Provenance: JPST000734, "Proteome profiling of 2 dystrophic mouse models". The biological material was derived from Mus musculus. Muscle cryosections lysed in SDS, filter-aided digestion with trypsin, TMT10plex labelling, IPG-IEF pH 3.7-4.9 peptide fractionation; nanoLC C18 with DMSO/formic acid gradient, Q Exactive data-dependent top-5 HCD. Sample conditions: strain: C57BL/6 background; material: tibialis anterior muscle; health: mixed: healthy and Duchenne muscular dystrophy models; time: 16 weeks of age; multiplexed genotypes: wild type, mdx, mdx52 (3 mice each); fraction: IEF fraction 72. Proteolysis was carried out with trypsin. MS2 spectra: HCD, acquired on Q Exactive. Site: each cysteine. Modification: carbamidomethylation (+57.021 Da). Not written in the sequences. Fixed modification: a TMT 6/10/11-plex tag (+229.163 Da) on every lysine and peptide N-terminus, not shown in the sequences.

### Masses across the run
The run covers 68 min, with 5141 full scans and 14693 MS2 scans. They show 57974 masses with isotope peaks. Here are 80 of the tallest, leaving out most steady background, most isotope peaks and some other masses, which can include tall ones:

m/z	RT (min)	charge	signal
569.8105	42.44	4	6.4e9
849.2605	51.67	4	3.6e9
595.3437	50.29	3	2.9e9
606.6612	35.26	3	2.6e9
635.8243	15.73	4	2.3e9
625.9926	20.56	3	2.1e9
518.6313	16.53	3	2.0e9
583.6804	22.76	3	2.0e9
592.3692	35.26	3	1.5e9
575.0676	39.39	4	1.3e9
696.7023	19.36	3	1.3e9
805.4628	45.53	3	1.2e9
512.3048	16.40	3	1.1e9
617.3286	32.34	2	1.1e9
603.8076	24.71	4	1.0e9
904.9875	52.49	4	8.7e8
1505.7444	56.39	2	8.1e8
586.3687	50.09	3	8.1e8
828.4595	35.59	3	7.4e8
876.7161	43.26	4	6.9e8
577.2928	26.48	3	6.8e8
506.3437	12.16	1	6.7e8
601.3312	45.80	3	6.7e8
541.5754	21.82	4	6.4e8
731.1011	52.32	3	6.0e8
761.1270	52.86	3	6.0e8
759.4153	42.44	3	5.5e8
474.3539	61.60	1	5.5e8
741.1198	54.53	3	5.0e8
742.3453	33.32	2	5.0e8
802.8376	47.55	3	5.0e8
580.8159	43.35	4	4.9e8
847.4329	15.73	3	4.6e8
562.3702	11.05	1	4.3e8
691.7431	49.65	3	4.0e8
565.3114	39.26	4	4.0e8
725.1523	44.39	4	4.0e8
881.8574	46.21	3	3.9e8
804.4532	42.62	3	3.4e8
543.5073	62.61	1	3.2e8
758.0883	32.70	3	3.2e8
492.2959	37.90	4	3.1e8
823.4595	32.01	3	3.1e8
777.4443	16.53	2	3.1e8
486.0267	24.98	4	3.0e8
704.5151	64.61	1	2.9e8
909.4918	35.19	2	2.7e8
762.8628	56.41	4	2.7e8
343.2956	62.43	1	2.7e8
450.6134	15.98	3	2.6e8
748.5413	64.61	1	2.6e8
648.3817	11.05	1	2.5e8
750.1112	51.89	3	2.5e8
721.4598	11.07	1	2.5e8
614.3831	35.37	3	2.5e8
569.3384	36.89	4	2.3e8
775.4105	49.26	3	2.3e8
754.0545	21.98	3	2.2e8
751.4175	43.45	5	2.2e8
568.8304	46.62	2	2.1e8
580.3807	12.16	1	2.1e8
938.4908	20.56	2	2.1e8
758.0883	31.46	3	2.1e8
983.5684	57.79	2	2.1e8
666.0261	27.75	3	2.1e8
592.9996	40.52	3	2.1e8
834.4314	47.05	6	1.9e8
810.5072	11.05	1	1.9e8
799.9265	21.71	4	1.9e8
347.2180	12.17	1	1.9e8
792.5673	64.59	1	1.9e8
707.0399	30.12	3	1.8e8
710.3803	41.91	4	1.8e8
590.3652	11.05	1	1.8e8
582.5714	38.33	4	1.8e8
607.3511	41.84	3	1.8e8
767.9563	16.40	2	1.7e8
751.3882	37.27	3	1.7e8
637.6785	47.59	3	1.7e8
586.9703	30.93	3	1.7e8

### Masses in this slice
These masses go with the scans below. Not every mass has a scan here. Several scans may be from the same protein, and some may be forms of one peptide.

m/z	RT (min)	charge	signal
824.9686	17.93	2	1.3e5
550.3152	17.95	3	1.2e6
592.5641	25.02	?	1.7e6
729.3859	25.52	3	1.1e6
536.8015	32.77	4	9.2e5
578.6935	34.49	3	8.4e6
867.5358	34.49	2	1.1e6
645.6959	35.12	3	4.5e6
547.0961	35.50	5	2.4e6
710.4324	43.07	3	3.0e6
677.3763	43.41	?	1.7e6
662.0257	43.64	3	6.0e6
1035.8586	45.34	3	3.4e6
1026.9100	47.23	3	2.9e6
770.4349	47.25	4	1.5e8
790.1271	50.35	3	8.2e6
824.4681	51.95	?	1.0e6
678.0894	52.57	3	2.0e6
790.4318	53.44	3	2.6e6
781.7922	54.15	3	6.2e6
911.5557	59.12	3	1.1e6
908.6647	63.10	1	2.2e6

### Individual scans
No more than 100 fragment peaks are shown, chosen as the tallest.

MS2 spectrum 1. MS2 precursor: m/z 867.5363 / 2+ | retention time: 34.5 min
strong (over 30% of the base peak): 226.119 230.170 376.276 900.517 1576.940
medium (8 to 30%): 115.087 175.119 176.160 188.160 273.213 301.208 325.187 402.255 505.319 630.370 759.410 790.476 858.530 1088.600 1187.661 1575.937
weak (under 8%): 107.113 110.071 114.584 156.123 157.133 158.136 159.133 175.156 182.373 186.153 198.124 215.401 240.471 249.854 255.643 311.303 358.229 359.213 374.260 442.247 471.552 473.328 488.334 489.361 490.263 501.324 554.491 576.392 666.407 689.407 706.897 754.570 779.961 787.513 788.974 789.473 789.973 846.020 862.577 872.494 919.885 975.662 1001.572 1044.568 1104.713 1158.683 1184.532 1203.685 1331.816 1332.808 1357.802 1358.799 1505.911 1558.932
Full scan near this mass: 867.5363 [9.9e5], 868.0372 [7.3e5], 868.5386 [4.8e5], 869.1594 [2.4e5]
Peptide: ATVEELKEK
Certainty: almost certain, 99%
Peak annotations: [(230.170, "tag ion"), (273.213, "a1"), (301.208, "b1"), (374.260, "a2"), (376.276, "y1"), (402.255, "b2"), (473.328, "a3"), (488.334, "y4(2+)"), (501.324, "b3"), (505.319, "y2"), (630.370, "b4"), (759.410, "b5"), (858.530, "precursor-H2O(2+)"), (862.577, "y3"), (872.494, "b6"), (975.662, "y4"), (1104.713, "y5"), (1332.808, "y7"), (1358.799, "b8")]

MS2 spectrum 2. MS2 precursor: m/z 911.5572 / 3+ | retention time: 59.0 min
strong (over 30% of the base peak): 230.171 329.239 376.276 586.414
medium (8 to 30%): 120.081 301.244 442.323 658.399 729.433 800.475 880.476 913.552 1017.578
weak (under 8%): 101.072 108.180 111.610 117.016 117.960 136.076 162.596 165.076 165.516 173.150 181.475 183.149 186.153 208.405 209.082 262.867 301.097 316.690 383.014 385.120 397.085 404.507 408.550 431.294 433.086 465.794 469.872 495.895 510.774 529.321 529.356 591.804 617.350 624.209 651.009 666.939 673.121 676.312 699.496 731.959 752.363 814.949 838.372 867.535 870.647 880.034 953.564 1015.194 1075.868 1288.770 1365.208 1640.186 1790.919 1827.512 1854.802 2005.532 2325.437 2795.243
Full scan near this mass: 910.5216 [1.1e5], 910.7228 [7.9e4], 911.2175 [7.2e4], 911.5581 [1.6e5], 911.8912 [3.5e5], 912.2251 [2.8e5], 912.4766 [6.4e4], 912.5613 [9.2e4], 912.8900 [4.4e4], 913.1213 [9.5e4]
Peptide: VLSEAAISASLEKFEIPLK
Certainty: almost certain, 99%
Peak annotations: [(120.081, "F immonium"), (230.171, "tag ion"), (301.244, "a1"), (329.239, "b1"), (376.276, "y1"), (442.323, "b2"), (529.356, "b3"), (586.414, "y3"), (658.399, "b4"), (666.939, "y7(2+)"), (699.496, "y4"), (729.433, "b5"), (800.475, "b6"), (913.552, "b7"), (1017.578, "b15(2+)")]

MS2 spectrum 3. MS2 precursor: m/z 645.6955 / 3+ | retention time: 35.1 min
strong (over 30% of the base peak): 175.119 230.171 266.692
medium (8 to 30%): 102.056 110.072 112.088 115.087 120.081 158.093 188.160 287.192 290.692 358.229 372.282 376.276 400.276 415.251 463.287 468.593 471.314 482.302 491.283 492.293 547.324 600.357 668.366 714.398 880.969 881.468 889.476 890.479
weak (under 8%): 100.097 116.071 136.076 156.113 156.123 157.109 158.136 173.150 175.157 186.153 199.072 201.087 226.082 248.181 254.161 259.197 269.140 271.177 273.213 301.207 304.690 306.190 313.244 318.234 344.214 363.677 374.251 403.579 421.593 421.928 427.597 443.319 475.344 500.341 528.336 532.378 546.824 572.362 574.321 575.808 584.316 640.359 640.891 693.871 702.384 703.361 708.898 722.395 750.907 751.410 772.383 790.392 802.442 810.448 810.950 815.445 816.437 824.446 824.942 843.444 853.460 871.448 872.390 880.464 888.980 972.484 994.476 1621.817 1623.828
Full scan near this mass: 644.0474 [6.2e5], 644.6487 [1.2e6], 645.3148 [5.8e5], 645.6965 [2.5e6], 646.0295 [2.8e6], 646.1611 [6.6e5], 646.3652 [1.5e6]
Peptide: GLAENEENKGFLR
Certainty: almost certain, 99%
Peak annotations: [(102.056, "E immonium"), (112.088, "R-NH3 immonium"), (120.081, "F immonium"), (157.109, "y1-H2O"), (158.093, "y1-NH3"), (175.119, "y1"), (230.171, "tag ion"), (259.197, "a1"), (271.177, "y2-NH3"), (287.192, "b1"), (372.282, "a2"), (400.276, "b2"), (443.319, "a3"), (471.314, "b3"), (482.302, "y6(2+)"), (492.293, "y4"), (546.824, "y7(2+)"), (572.362, "a4"), (600.357, "b4"), (668.366, "y9(2+)"), (714.398, "b5"), (722.395, "b9(2+)"), (750.907, "b10(2+)"), (751.410, "b10(2+) 13C"), (815.445, "a6"), (816.437, "y12-NH3(2+)"), (824.446, "b11(2+)"), (824.942, "y12(2+)"), (843.444, "b6"), (972.484, "b7")]

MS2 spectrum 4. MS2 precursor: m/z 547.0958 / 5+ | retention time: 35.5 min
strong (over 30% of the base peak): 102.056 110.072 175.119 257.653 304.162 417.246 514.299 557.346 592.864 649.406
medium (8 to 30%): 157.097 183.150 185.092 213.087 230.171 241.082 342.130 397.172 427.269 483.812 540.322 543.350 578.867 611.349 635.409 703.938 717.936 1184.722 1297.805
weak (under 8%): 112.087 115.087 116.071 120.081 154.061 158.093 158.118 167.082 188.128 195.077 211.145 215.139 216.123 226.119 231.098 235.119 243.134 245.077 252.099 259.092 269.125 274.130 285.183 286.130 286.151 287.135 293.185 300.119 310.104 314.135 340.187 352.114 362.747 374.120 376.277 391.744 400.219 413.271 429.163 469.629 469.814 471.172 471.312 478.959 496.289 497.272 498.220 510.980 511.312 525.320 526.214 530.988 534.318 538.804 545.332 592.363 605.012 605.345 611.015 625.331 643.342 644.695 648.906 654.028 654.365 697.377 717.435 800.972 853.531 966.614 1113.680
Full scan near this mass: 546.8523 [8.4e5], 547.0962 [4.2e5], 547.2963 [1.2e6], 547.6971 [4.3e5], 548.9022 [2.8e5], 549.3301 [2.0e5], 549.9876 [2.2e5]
Peptide: HKELFALHPSPDEEEPIER
Certainty: almost certain, 99%
Peak annotations: [(102.056, "E immonium"), (110.072, "H immonium"), (112.087, "R-NH3 immonium"), (120.081, "F immonium"), (157.097, "internal PS-CO"), (158.093, "y1-NH3"), (167.082, "internal PS-H2O"), (175.119, "y1"), (183.150, "internal PI-CO"), (185.092, "internal PS"), (211.145, "internal PI"), (213.087, "internal PD"), (215.139, "internal EL-CO"), (230.171, "tag ion"), (231.098, "internal EE-CO"), (235.119, "internal HP"), (241.082, "internal EE-H2O"), (243.134, "internal EL"), (245.077, "internal DE"), (257.653, "y4(2+)"), (259.092, "internal EE"), (285.183, "b3(3+)"), (286.151, "y2-H2O"), (287.135, "y2-NH3"), (300.119, "internal SPD"), (304.162, "y2"), (340.187, "internal EPI"), (342.130, "internal PDE"), (362.747, "b2(2+)"), (374.120, "internal DEE"), (397.172, "internal PSPD"), (400.219, "y3-NH3"), (417.246, "y3"), (427.269, "b3(2+)"), (429.163, "internal SPDE"), (471.172, "internal PDEE"), (478.959, "b8(3+)"), (483.812, "b4(2+)"), (496.289, "y4-H2O"), (497.272, "y4-NH3"), (511.312, "b9(3+)"), (514.299, "y4"), (526.214, "internal PSPDE"), (540.322, "b10(3+)"), (557.346, "b5(2+)"), (592.864, "b6(2+)"), (611.015, "b12(3+)"), (611.349, "b12(3+) 13C"), (625.331, "y5-H2O"), (643.342, "y5"), (649.406, "b7(2+)"), (654.028, "b13(3+)"), (717.936, "b8(2+)"), (800.972, "b10-H2O(2+)"), (853.531, "b3"), (966.614, "b4"), (1113.680, "b5"), (1184.722, "b6"), (1297.805, "b7")]

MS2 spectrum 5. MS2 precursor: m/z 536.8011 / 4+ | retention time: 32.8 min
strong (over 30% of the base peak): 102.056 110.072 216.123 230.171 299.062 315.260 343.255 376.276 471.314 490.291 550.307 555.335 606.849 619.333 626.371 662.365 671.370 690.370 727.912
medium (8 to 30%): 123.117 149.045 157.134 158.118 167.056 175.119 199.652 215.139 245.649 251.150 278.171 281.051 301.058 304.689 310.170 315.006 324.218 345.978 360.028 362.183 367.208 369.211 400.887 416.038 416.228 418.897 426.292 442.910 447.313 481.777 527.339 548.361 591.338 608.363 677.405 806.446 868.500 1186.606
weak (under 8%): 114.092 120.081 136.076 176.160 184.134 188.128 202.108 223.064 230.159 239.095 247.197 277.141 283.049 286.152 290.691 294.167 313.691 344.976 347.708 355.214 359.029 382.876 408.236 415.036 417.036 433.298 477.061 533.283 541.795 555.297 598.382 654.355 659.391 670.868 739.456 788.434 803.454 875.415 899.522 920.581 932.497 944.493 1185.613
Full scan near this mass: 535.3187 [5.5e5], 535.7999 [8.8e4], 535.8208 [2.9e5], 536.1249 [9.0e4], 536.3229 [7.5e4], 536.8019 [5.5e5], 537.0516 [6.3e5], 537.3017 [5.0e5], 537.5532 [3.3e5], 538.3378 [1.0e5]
Peptide: IM[Oxidation]EAIELHREETAK
Certainty: almost certain, 99%
Peak annotations: [(102.056, "E immonium"), (110.072, "H immonium"), (230.171, "tag ion"), (251.150, "internal LH"), (286.152, "internal RE"), (294.167, "internal HR"), (315.260, "a1"), (343.255, "b1"), (367.208, "y7(3+)"), (376.276, "y1"), (426.292, "b2-CH4SO"), (447.313, "y2"), (481.777, "y6(2+)"), (490.291, "b2"), (541.795, "y7-NH3(2+)"), (548.361, "y3"), (550.307, "y7(2+)"), (555.335, "b3-CH4SO"), (591.338, "a3"), (606.849, "y8(2+)"), (619.333, "b3"), (626.371, "b4-CH4SO"), (659.391, "y4-H2O"), (662.365, "y9-H2O(2+)"), (671.370, "y9(2+)"), (677.405, "y4"), (690.370, "b4"), (727.912, "y10(2+)"), (739.456, "b5-CH4SO"), (788.434, "y5-H2O"), (803.454, "b5"), (806.446, "y5"), (868.500, "b6-CH4SO"), (932.497, "b6")]

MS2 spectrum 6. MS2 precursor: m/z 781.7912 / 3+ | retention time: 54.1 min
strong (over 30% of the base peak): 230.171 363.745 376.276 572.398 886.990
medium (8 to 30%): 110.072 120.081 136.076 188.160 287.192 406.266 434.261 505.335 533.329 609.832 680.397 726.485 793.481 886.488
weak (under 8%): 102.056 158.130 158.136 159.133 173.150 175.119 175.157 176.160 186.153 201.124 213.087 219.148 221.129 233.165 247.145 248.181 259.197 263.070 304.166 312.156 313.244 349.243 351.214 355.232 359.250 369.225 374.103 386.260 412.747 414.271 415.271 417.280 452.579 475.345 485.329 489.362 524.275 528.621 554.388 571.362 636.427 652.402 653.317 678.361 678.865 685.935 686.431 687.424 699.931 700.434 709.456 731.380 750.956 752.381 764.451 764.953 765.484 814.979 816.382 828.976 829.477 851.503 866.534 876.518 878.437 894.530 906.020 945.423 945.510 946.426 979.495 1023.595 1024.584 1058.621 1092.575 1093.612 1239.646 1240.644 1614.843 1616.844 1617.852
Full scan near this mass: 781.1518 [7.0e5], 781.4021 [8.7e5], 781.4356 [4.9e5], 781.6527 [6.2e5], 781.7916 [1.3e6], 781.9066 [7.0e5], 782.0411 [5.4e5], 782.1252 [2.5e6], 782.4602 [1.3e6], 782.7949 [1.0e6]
Peptide: GFVFITFKEEDPVK
Certainty: almost certain, 99%
Peak annotations: [(102.056, "E immonium"), (120.081, "F immonium"), (213.087, "internal DP"), (219.148, "internal FV-CO"), (230.171, "tag ion"), (247.145, "internal FV"), (259.197, "a1"), (287.192, "b1"), (312.156, "internal DPV"), (359.250, "y1-NH3"), (376.276, "y1"), (406.266, "a2"), (434.261, "b2"), (475.345, "y2"), (505.335, "a3"), (533.329, "b3"), (554.388, "y3-H2O"), (572.398, "y3"), (652.402, "a4"), (680.397, "b4"), (687.424, "y4"), (699.931, "b8(2+)"), (700.434, "b8(2+) 13C"), (731.380, "internal KEED"), (764.451, "b9(2+)"), (764.953, "b9(2+) 13C"), (765.484, "a5"), (793.481, "b5"), (828.976, "b10(2+)"), (829.477, "b10(2+) 13C"), (866.534, "a6"), (876.518, "b6-H2O"), (886.488, "b11(2+)"), (886.990, "b11(2+) 13C"), (894.530, "b6"), (906.020, "y11(2+)"), (945.510, "y6"), (1023.595, "b7-H2O")]

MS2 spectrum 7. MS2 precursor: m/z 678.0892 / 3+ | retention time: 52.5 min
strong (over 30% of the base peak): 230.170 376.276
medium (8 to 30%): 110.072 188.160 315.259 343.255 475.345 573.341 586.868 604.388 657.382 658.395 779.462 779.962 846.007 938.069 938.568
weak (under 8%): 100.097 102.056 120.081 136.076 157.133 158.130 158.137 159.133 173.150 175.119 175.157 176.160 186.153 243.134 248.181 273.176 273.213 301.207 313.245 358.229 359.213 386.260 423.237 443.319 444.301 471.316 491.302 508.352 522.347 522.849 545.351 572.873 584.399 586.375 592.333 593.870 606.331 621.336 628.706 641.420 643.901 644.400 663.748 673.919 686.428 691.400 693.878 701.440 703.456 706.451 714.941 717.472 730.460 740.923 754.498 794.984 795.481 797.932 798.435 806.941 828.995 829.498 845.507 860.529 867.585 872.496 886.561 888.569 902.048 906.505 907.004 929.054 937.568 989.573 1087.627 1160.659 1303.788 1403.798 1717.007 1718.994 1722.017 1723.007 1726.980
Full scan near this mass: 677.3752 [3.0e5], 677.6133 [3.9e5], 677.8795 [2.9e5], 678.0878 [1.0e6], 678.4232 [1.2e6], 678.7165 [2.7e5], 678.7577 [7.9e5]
Peptide: ITELKEE[Methyl]IEVK
Certainty: highly likely, 90%
Peak annotations: [(102.056, "E immonium"), (230.170, "tag ion"), (315.259, "a1"), (343.255, "b1"), (376.276, "y1"), (444.301, "b2"), (475.345, "y2"), (522.347, "b5(2+)"), (522.849, "b5(2+) 13C"), (545.351, "a3"), (573.341, "b3"), (586.375, "y3-H2O"), (586.868, "b6(2+)"), (604.388, "y3"), (658.395, "b7(2+)"), (673.919, "y7(2+)"), (686.428, "b4"), (701.440, "internal TELK"), (714.941, "b8(2+)"), (717.472, "y4"), (730.460, "y8(2+)"), (779.462, "b9(2+)"), (779.962, "b9(2+) 13C"), (794.984, "y9(2+)"), (795.481, "y9(2+) 13C"), (828.995, "b10(2+)"), (829.498, "b10(2+) 13C"), (845.507, "y10(2+)"), (846.007, "y10(2+) 13C"), (860.529, "y5"), (989.573, "y6")]

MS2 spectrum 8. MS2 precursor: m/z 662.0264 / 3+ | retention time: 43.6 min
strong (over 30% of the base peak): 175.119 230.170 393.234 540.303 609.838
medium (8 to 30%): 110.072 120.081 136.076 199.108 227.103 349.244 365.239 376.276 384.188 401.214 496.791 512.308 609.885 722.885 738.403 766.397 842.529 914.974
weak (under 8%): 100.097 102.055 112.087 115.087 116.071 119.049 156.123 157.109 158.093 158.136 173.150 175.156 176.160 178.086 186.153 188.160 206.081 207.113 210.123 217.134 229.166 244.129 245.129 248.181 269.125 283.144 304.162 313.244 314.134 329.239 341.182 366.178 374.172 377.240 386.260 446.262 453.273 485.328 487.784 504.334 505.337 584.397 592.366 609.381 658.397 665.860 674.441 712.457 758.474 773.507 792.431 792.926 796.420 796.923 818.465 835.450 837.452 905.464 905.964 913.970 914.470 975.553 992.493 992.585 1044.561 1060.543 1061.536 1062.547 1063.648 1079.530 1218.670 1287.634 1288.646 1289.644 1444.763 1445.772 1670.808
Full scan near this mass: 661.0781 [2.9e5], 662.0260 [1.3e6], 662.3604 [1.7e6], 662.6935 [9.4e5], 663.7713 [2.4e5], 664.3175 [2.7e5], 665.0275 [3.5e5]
Peptide: YFPEPESFKPER
Certainty: almost certain, 99%
Peak annotations: [(102.055, "E immonium"), (112.087, "R-NH3 immonium"), (120.081, "F immonium"), (136.076, "Y immonium"), (157.109, "y1-H2O"), (158.093, "y1-NH3"), (175.119, "y1"), (199.108, "internal PE-CO"), (217.134, "internal FP-CO"), (227.103, "internal PE"), (230.170, "tag ion"), (245.129, "internal FP"), (304.162, "y2"), (314.134, "internal PES"), (365.239, "a1"), (374.172, "internal FPE"), (384.188, "y3-NH3"), (393.234, "b1"), (401.214, "y3"), (453.273, "y5(2+)"), (487.784, "y6-H2O(2+)"), (496.791, "y6(2+)"), (505.337, "internal FK"), (512.308, "a2"), (540.303, "b2"), (592.366, "internal SFK"), (609.838, "y8(2+)"), (722.885, "y10(2+)"), (738.403, "a4"), (758.474, "y4"), (766.397, "b4"), (792.431, "b9(2+)"), (792.926, "b9(2+) 13C"), (796.420, "y11(2+)"), (796.923, "y11(2+) 13C"), (818.465, "internal PESFK"), (975.553, "y6-NH3"), (992.493, "b6"), (1079.530, "b7"), (1218.670, "y8"), (1444.763, "y10"), (1445.772, "y10 13C")]

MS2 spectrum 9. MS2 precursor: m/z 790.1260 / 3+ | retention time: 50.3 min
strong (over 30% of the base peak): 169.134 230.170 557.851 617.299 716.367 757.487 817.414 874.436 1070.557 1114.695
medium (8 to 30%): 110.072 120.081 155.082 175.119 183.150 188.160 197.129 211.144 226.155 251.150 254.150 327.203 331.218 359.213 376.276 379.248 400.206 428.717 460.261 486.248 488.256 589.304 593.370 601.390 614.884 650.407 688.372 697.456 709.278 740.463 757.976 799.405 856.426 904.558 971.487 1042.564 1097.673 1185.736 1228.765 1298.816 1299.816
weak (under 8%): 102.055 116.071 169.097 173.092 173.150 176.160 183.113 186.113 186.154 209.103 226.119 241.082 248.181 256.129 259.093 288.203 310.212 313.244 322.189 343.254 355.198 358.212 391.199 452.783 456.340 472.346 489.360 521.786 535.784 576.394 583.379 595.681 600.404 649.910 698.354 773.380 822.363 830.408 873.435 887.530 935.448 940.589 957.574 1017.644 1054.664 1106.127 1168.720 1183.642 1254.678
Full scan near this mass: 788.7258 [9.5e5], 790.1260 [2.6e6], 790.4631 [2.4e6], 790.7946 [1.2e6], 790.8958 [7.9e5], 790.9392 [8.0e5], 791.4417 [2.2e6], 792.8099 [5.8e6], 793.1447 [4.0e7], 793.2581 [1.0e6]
Peptide: EEEVTGPVIAPLFPQKR
Certainty: almost certain, 99%
Peak annotations: [(102.055, "E immonium"), (120.081, "F immonium"), (155.082, "internal GP"), (169.097, "internal AP"), (169.134, "internal PV-CO"), (175.119, "y1"), (183.150, "internal PL-CO"), (197.129, "internal PV"), (211.144, "internal PL"), (226.119, "internal PQ"), (230.170, "tag ion"), (241.082, "internal EE-H2O"), (254.150, "internal GPV"), (256.129, "internal TGP"), (259.093, "internal EE"), (310.212, "internal PVI"), (331.218, "a1"), (355.198, "internal VTGP"), (358.212, "internal PLF"), (359.213, "b1"), (379.248, "y4(2+)"), (452.783, "y5(2+)"), (460.261, "a2"), (488.256, "b2"), (557.851, "y7(2+)"), (583.379, "internal PQK"), (589.304, "a3"), (593.370, "y8(2+)"), (617.299, "b3"), (649.910, "y9(2+)"), (650.407, "y9(2+) 13C"), (688.372, "a4"), (698.354, "b4-H2O"), (716.367, "b4"), (740.463, "y4-NH3"), (757.487, "y4"), (799.405, "b5-H2O"), (817.414, "b5"), (856.426, "b6-H2O"), (874.436, "b6"), (887.530, "y5-NH3"), (904.558, "y5"), (940.589, "internal PLFPQK"), (971.487, "b7"), (1017.644, "y6"), (1042.564, "a8"), (1070.557, "b8"), (1097.673, "y7-NH3"), (1114.695, "y7"), (1183.642, "b9"), (1185.736, "y8"), (1254.678, "b10"), (1298.816, "y9"), (1299.816, "y9 13C")]

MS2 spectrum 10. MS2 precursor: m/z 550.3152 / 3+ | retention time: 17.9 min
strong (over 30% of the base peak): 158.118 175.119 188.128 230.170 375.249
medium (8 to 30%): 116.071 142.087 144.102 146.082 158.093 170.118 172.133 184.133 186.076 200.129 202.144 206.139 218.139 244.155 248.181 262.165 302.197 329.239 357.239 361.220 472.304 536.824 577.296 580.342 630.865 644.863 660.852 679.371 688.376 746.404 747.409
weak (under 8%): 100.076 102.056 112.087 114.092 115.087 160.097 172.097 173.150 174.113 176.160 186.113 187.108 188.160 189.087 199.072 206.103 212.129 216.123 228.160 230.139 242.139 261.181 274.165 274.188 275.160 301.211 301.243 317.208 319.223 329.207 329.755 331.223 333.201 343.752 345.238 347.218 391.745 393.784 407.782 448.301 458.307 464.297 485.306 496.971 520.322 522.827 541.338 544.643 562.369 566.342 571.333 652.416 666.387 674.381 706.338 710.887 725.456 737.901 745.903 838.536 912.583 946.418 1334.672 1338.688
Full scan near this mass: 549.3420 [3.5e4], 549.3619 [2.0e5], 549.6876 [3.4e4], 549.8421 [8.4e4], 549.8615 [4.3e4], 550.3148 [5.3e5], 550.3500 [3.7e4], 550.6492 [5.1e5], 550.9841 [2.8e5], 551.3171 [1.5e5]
Peptide: VKQEESESVR
Certainty: almost certain, 99%
Peak annotations: [(102.056, "E immonium"), (112.087, "R-NH3 immonium"), (158.093, "y1-NH3"), (175.119, "y1"), (230.170, "tag ion"), (274.188, "y2"), (301.243, "a1"), (329.239, "b1"), (343.752, "b2(2+)"), (361.220, "y3"), (407.782, "b3(2+)"), (472.304, "b4(2+)"), (536.824, "b5(2+)"), (544.643, "precursor-NH3(3+)"), (571.333, "b6-H2O(2+)"), (577.296, "y5"), (580.342, "b6(2+)"), (644.863, "b7(2+)"), (660.852, "y9(2+)"), (679.371, "b8-H2O(2+)"), (688.376, "b8(2+)"), (706.338, "y6"), (946.418, "y8-NH3")]

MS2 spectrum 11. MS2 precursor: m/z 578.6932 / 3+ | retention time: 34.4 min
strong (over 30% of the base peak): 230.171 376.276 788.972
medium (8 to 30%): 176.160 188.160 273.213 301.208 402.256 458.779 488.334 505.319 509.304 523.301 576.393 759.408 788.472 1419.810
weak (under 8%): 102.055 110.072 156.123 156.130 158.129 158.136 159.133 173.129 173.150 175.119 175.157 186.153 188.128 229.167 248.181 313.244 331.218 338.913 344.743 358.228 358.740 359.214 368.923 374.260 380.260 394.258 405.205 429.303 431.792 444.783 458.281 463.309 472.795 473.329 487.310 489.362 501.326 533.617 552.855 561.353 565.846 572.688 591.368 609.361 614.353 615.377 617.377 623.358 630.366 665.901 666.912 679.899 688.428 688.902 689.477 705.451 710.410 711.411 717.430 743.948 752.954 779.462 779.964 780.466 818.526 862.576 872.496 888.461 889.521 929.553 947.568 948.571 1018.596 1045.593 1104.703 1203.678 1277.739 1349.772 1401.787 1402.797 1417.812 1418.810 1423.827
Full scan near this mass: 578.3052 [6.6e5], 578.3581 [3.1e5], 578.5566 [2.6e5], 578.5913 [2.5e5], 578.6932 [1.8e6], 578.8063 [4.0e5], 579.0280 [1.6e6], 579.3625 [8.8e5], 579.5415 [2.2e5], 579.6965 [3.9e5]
The same neutral mass as scan 1, at another charge and at about the same time. Shared peaks include scan 1's b4, b5, b6, y1, y2, y3, y4(2+) and y5.
Peptide: ATVEELKEK
Certainty: almost certain, 99%
Peak annotations: [(102.055, "E immonium"), (230.171, "tag ion"), (273.213, "a1"), (301.208, "b1"), (374.260, "a2"), (376.276, "y1"), (402.256, "b2"), (431.792, "y3(2+)"), (473.329, "a3"), (487.310, "y2-H2O"), (488.334, "y4(2+)"), (501.326, "b3"), (505.319, "y2"), (552.855, "y5(2+)"), (572.688, "precursor-H2O(3+)"), (615.377, "b7(2+)"), (617.377, "y6(2+)"), (630.366, "b4"), (666.912, "y7(2+)"), (679.899, "b8(2+)"), (717.430, "y8(2+)"), (759.408, "b5"), (862.576, "y3"), (872.496, "b6"), (1104.703, "y5")]

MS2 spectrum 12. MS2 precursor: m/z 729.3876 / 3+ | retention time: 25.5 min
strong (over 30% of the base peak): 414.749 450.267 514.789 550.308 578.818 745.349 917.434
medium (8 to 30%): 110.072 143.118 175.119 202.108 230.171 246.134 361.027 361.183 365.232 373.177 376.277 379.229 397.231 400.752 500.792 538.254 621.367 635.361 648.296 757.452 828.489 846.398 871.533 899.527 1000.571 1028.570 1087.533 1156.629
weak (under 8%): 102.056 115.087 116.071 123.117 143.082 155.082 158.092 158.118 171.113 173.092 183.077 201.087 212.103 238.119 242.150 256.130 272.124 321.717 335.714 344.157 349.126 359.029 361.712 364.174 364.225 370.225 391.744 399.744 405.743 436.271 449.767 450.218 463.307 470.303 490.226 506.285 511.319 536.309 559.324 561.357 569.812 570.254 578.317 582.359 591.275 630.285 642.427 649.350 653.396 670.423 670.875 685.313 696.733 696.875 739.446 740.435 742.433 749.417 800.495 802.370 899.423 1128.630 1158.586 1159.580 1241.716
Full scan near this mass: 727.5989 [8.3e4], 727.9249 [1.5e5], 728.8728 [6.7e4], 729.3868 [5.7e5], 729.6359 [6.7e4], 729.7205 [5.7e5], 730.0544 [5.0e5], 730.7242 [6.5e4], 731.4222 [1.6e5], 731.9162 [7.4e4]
Peptide: RAAAASAAEAGIATPGTEGER
Certainty: almost certain, 99%
Peak annotations: [(102.056, "E immonium"), (115.087, "internal AA-CO"), (143.082, "internal AA"), (143.118, "internal GI-CO"), (155.082, "internal PG"), (158.092, "y1-NH3"), (171.113, "internal GI"), (173.092, "internal AT"), (175.119, "y1"), (183.077, "internal AE-H2O"), (201.087, "internal AE"), (230.171, "tag ion"), (238.119, "internal TPG-H2O"), (242.150, "internal AGI"), (256.130, "internal TPG"), (272.124, "internal AAE"), (335.714, "b5(2+)"), (344.157, "y3-NH3"), (361.183, "y3"), (364.174, "y7-H2O(2+)"), (370.225, "b6-H2O(2+)"), (373.177, "y7(2+)"), (379.229, "b6(2+)"), (405.743, "b7-H2O(2+)"), (414.749, "b7(2+)"), (450.218, "y9-H2O(2+)"), (450.267, "b8(2+)"), (490.226, "y4"), (511.319, "b3-NH3"), (514.789, "b9(2+)"), (550.308, "b10(2+)"), (569.812, "b11-H2O(2+)"), (578.818, "b11(2+)"), (582.359, "b4-NH3"), (591.275, "y5"), (630.285, "y6-H2O"), (635.361, "b12(2+)"), (642.427, "a5"), (648.296, "y6"), (653.396, "b5-NH3"), (670.423, "b5"), (670.875, "b13(2+)"), (739.446, "b6-H2O"), (745.349, "y7"), (757.452, "b6"), (800.495, "a7"), (828.489, "b7"), (846.398, "y8"), (871.533, "a8"), (899.423, "y9-H2O"), (899.527, "b8"), (917.434, "y9"), (1000.571, "a9"), (1028.570, "b9"), (1087.533, "y11"), (1128.630, "a11"), (1156.629, "b11"), (1158.586, "y12")]

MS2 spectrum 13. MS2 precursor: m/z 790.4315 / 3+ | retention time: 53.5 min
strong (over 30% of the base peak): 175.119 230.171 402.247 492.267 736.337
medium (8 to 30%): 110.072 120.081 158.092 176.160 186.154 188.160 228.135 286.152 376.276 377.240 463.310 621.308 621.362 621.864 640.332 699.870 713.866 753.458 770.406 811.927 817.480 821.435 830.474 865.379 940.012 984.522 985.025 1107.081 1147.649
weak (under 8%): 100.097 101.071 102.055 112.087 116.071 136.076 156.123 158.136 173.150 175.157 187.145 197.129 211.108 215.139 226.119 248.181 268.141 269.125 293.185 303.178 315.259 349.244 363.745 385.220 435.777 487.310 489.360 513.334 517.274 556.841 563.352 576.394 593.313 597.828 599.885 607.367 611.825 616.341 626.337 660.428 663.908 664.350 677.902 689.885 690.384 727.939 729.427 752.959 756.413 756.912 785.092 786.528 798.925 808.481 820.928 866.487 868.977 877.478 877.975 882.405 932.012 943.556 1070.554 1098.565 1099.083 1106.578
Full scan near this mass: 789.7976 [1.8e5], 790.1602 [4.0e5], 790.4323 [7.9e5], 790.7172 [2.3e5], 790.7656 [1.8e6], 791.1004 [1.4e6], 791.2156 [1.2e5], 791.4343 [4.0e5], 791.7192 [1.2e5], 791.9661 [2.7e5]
Peptide: FDEDEKGFITIVDVQR
Certainty: almost certain, 99%
Peak annotations: [(101.071, "Q immonium"), (102.055, "E immonium"), (112.087, "R-NH3 immonium"), (120.081, "F immonium"), (158.092, "y1-NH3"), (175.119, "y1"), (187.145, "internal IT-CO"), (197.129, "internal IT-H2O"), (215.139, "internal IT"), (228.135, "internal VQ"), (230.171, "tag ion"), (286.152, "y2-NH3"), (303.178, "y2"), (349.244, "a1"), (377.240, "b1"), (385.220, "y3-NH3"), (402.247, "y3"), (487.310, "internal EK"), (492.267, "b2"), (517.274, "y4"), (593.313, "a3"), (611.825, "b6(2+)"), (616.341, "y5"), (621.308, "b3"), (640.332, "b7(2+)"), (713.866, "b8(2+)"), (729.427, "y6"), (736.337, "b4"), (752.959, "y11(2+)"), (753.458, "y11(2+) 13C"), (770.406, "b9(2+)"), (808.481, "y12-H2O(2+)"), (811.927, "b10-H2O(2+)"), (817.480, "y12(2+)"), (820.928, "b10(2+)"), (830.474, "y7"), (865.379, "b5"), (866.487, "y13-NH3(2+)"), (877.478, "b11(2+)"), (943.556, "y8"), (984.522, "b13(2+)"), (985.025, "b13(2+) 13C"), (1147.649, "y10")]

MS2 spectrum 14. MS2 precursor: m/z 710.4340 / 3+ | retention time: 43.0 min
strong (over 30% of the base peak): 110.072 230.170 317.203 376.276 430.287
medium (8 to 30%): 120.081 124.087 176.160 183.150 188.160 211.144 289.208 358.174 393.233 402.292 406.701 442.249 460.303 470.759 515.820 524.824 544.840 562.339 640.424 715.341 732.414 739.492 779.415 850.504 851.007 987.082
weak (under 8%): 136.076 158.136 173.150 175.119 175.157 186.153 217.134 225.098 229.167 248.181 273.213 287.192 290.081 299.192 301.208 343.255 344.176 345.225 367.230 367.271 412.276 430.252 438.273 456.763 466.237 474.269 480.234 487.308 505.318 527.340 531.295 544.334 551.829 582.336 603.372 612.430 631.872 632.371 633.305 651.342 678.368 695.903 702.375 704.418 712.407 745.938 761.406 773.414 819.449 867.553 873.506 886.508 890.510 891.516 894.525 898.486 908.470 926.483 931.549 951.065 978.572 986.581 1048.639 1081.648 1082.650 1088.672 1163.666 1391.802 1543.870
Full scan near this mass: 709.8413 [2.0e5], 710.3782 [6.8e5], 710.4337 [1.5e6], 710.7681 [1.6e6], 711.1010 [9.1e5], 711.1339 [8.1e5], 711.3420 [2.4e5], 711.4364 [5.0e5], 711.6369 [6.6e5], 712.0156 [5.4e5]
Peptide: SLPLVQVDEKGEK
Certainty: almost certain, 99%
Peak annotations: [(230.170, "tag ion"), (289.208, "a1"), (317.203, "b1"), (376.276, "y1"), (402.292, "a2"), (412.276, "b2-H2O"), (430.287, "b2"), (438.273, "internal PLVQ"), (460.303, "y4(2+)"), (487.308, "y2-H2O"), (505.318, "y2"), (515.820, "y5-H2O(2+)"), (524.824, "y5(2+)"), (527.340, "b3"), (544.334, "y3-H2O"), (562.339, "y3"), (582.336, "y6(2+)"), (612.430, "a4"), (631.872, "y7(2+)"), (632.371, "y7(2+) 13C"), (640.424, "b4"), (695.903, "y8(2+)"), (739.492, "b5"), (850.504, "y11(2+)"), (851.007, "y11(2+) 13C"), (867.553, "b6"), (1048.639, "y5"), (1081.648, "b8"), (1082.650, "b8 13C"), (1163.666, "y6")]

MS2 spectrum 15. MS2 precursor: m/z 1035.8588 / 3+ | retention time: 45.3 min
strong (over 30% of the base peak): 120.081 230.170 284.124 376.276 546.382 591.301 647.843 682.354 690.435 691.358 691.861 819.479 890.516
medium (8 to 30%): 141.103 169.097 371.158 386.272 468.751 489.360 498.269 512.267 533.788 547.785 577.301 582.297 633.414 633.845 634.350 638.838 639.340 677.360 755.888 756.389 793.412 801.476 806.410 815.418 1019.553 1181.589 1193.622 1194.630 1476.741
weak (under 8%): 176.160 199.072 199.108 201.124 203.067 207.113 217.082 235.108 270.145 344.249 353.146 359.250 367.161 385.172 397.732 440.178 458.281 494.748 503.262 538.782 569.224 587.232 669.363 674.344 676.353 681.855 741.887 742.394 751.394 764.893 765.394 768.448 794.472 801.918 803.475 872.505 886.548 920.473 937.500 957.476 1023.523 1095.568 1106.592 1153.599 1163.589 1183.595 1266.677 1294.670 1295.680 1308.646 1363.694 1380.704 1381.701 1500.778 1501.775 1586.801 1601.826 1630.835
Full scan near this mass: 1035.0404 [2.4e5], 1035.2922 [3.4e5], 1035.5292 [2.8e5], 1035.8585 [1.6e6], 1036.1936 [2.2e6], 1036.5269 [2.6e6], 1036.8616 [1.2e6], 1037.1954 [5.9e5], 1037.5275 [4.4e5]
Peptide: RYCINSASLSFTPADSSEAEGSGIK
Certainty: almost certain, 99%
Peak annotations: [(120.081, "F immonium"), (141.103, "internal PA-CO"), (169.097, "internal PA"), (199.072, "internal SE-H2O"), (199.108, "internal TP"), (201.124, "internal SL"), (203.067, "internal DS"), (207.113, "internal SF-CO"), (217.082, "internal SE"), (230.170, "tag ion"), (235.108, "internal SF"), (270.145, "internal TPA"), (284.124, "internal PAD"), (359.250, "y1-NH3"), (371.158, "internal PADS"), (376.276, "y1"), (385.172, "internal TPAD"), (386.272, "b1"), (468.751, "b5(2+)"), (489.360, "y2"), (503.262, "b6-H2O(2+)"), (512.267, "b6(2+)"), (538.782, "b7-H2O(2+)"), (546.382, "y3"), (547.785, "b7(2+)"), (582.297, "b8-H2O(2+)"), (587.232, "internal PADSSE"), (591.301, "b8(2+)"), (633.414, "y4"), (638.838, "b9-H2O(2+)"), (639.340, "b9-H2O(2+) 13C"), (647.843, "b9(2+)"), (682.354, "b10-H2O(2+)"), (690.435, "y5"), (691.358, "b10(2+)"), (691.861, "b10(2+) 13C"), (755.888, "b11-H2O(2+)"), (756.389, "b11-H2O(2+) 13C"), (764.893, "b11(2+)"), (765.394, "b11(2+) 13C"), (806.410, "b12-H2O(2+)"), (815.418, "b12(2+)"), (819.479, "y6"), (872.505, "y7-H2O"), (890.516, "y7"), (1019.553, "y8"), (1023.523, "b6"), (1106.592, "y9"), (1153.599, "a8"), (1163.589, "b8-H2O"), (1181.589, "b8"), (1193.622, "y10"), (1194.630, "y10 13C"), (1266.677, "a9"), (1294.670, "b9"), (1295.680, "b9 13C"), (1308.646, "y11"), (1363.694, "b10-H2O"), (1381.701, "b10"), (1476.741, "y13")]

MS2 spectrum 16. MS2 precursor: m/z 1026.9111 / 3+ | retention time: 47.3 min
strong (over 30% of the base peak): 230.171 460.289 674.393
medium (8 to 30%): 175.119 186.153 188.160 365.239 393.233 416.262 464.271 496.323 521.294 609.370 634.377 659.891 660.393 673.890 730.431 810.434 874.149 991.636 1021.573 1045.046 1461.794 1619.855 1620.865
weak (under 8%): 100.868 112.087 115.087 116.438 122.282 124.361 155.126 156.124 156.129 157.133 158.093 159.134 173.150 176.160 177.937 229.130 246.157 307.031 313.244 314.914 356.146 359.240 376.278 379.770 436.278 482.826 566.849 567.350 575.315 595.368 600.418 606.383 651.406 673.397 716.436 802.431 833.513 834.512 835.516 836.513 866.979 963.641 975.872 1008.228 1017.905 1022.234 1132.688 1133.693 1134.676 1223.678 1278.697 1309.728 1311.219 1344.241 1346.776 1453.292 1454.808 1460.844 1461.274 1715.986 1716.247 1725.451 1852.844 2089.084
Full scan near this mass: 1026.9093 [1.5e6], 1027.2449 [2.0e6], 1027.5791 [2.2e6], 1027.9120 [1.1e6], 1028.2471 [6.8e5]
Peptide: YAGLKPEELPTCESLKDTIAR
Certainty: almost certain, 99%
Peak annotations: [(112.087, "R-NH3 immonium"), (158.093, "y1-NH3"), (175.119, "y1"), (229.130, "y2-NH3"), (230.171, "tag ion"), (246.157, "y2"), (356.146, "internal PEE"), (359.240, "y3"), (365.239, "a1"), (393.233, "b1"), (436.278, "a2"), (460.289, "y4"), (464.271, "b2"), (496.323, "b5(2+)"), (521.294, "b3"), (566.849, "y8(2+)"), (567.350, "y8(2+) 13C"), (575.315, "y5"), (606.383, "a4"), (609.370, "b7(2+)"), (634.377, "b4"), (673.890, "b8(2+)"), (674.393, "b8(2+) 13C"), (730.431, "b9(2+)"), (810.434, "y12(2+)"), (866.979, "y13(2+)"), (963.641, "a5"), (991.636, "b5"), (1132.688, "y8"), (1346.776, "b8"), (1619.855, "y12"), (1620.865, "y12 13C")]

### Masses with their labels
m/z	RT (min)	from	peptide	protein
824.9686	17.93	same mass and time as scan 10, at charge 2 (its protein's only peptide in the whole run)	VKQEESESVR	Pla2g7 (rests on one peptide)
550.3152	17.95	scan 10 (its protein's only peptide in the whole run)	VKQEESESVR	Pla2g7 (rests on one peptide)
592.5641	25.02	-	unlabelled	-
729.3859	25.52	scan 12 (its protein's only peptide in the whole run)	RAAAASAAEAGIATPGTEGER	Psmd4 (or a close relative) (rests on one peptide)
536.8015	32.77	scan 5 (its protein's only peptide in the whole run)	IM[Oxidation]EAIELHREETAK	Wdr3 (rests on one peptide)
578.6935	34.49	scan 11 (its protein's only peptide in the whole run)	ATVEELKEK	Luc7l3 (rests on one peptide)
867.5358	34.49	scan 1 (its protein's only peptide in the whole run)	ATVEELKEK	Luc7l3 (rests on one peptide)
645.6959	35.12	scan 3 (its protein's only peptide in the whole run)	GLAENEENKGFLR	Tmem259 (rests on one peptide)
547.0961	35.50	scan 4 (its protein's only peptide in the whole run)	HKELFALHPSPDEEEPIER	Dock7 (rests on one peptide)
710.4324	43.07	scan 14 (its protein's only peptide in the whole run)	SLPLVQVDEKGEK	Larp4b (rests on one peptide)
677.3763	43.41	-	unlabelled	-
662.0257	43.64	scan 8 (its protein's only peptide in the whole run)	YFPEPESFKPER	Cyp39a1 (rests on one peptide)
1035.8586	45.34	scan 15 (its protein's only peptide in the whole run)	RYCINSASLSFTPADSSEAEGSGIK	Msrb3 (rests on one peptide)
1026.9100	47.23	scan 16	YAGLKPEELPTCESLKDTIAR	Pgam2
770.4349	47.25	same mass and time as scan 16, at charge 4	YAGLKPEELPTCESLKDTIAR	Pgam2
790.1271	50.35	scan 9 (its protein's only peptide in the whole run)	EEEVTGPVIAPLFPQKR	Snrnp200 (rests on one peptide)
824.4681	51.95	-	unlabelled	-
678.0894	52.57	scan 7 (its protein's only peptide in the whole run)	ITELKEE[Methyl]IEVK	Pfdn4 (rests on one peptide)
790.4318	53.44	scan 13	FDEDEKGFITIVDVQR	Gpd2
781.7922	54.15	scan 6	GFVFITFKEEDPVK	Hnrnpab
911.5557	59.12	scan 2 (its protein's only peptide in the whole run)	VLSEAAISASLEKFEIPLK	Acsl3 (rests on one peptide)
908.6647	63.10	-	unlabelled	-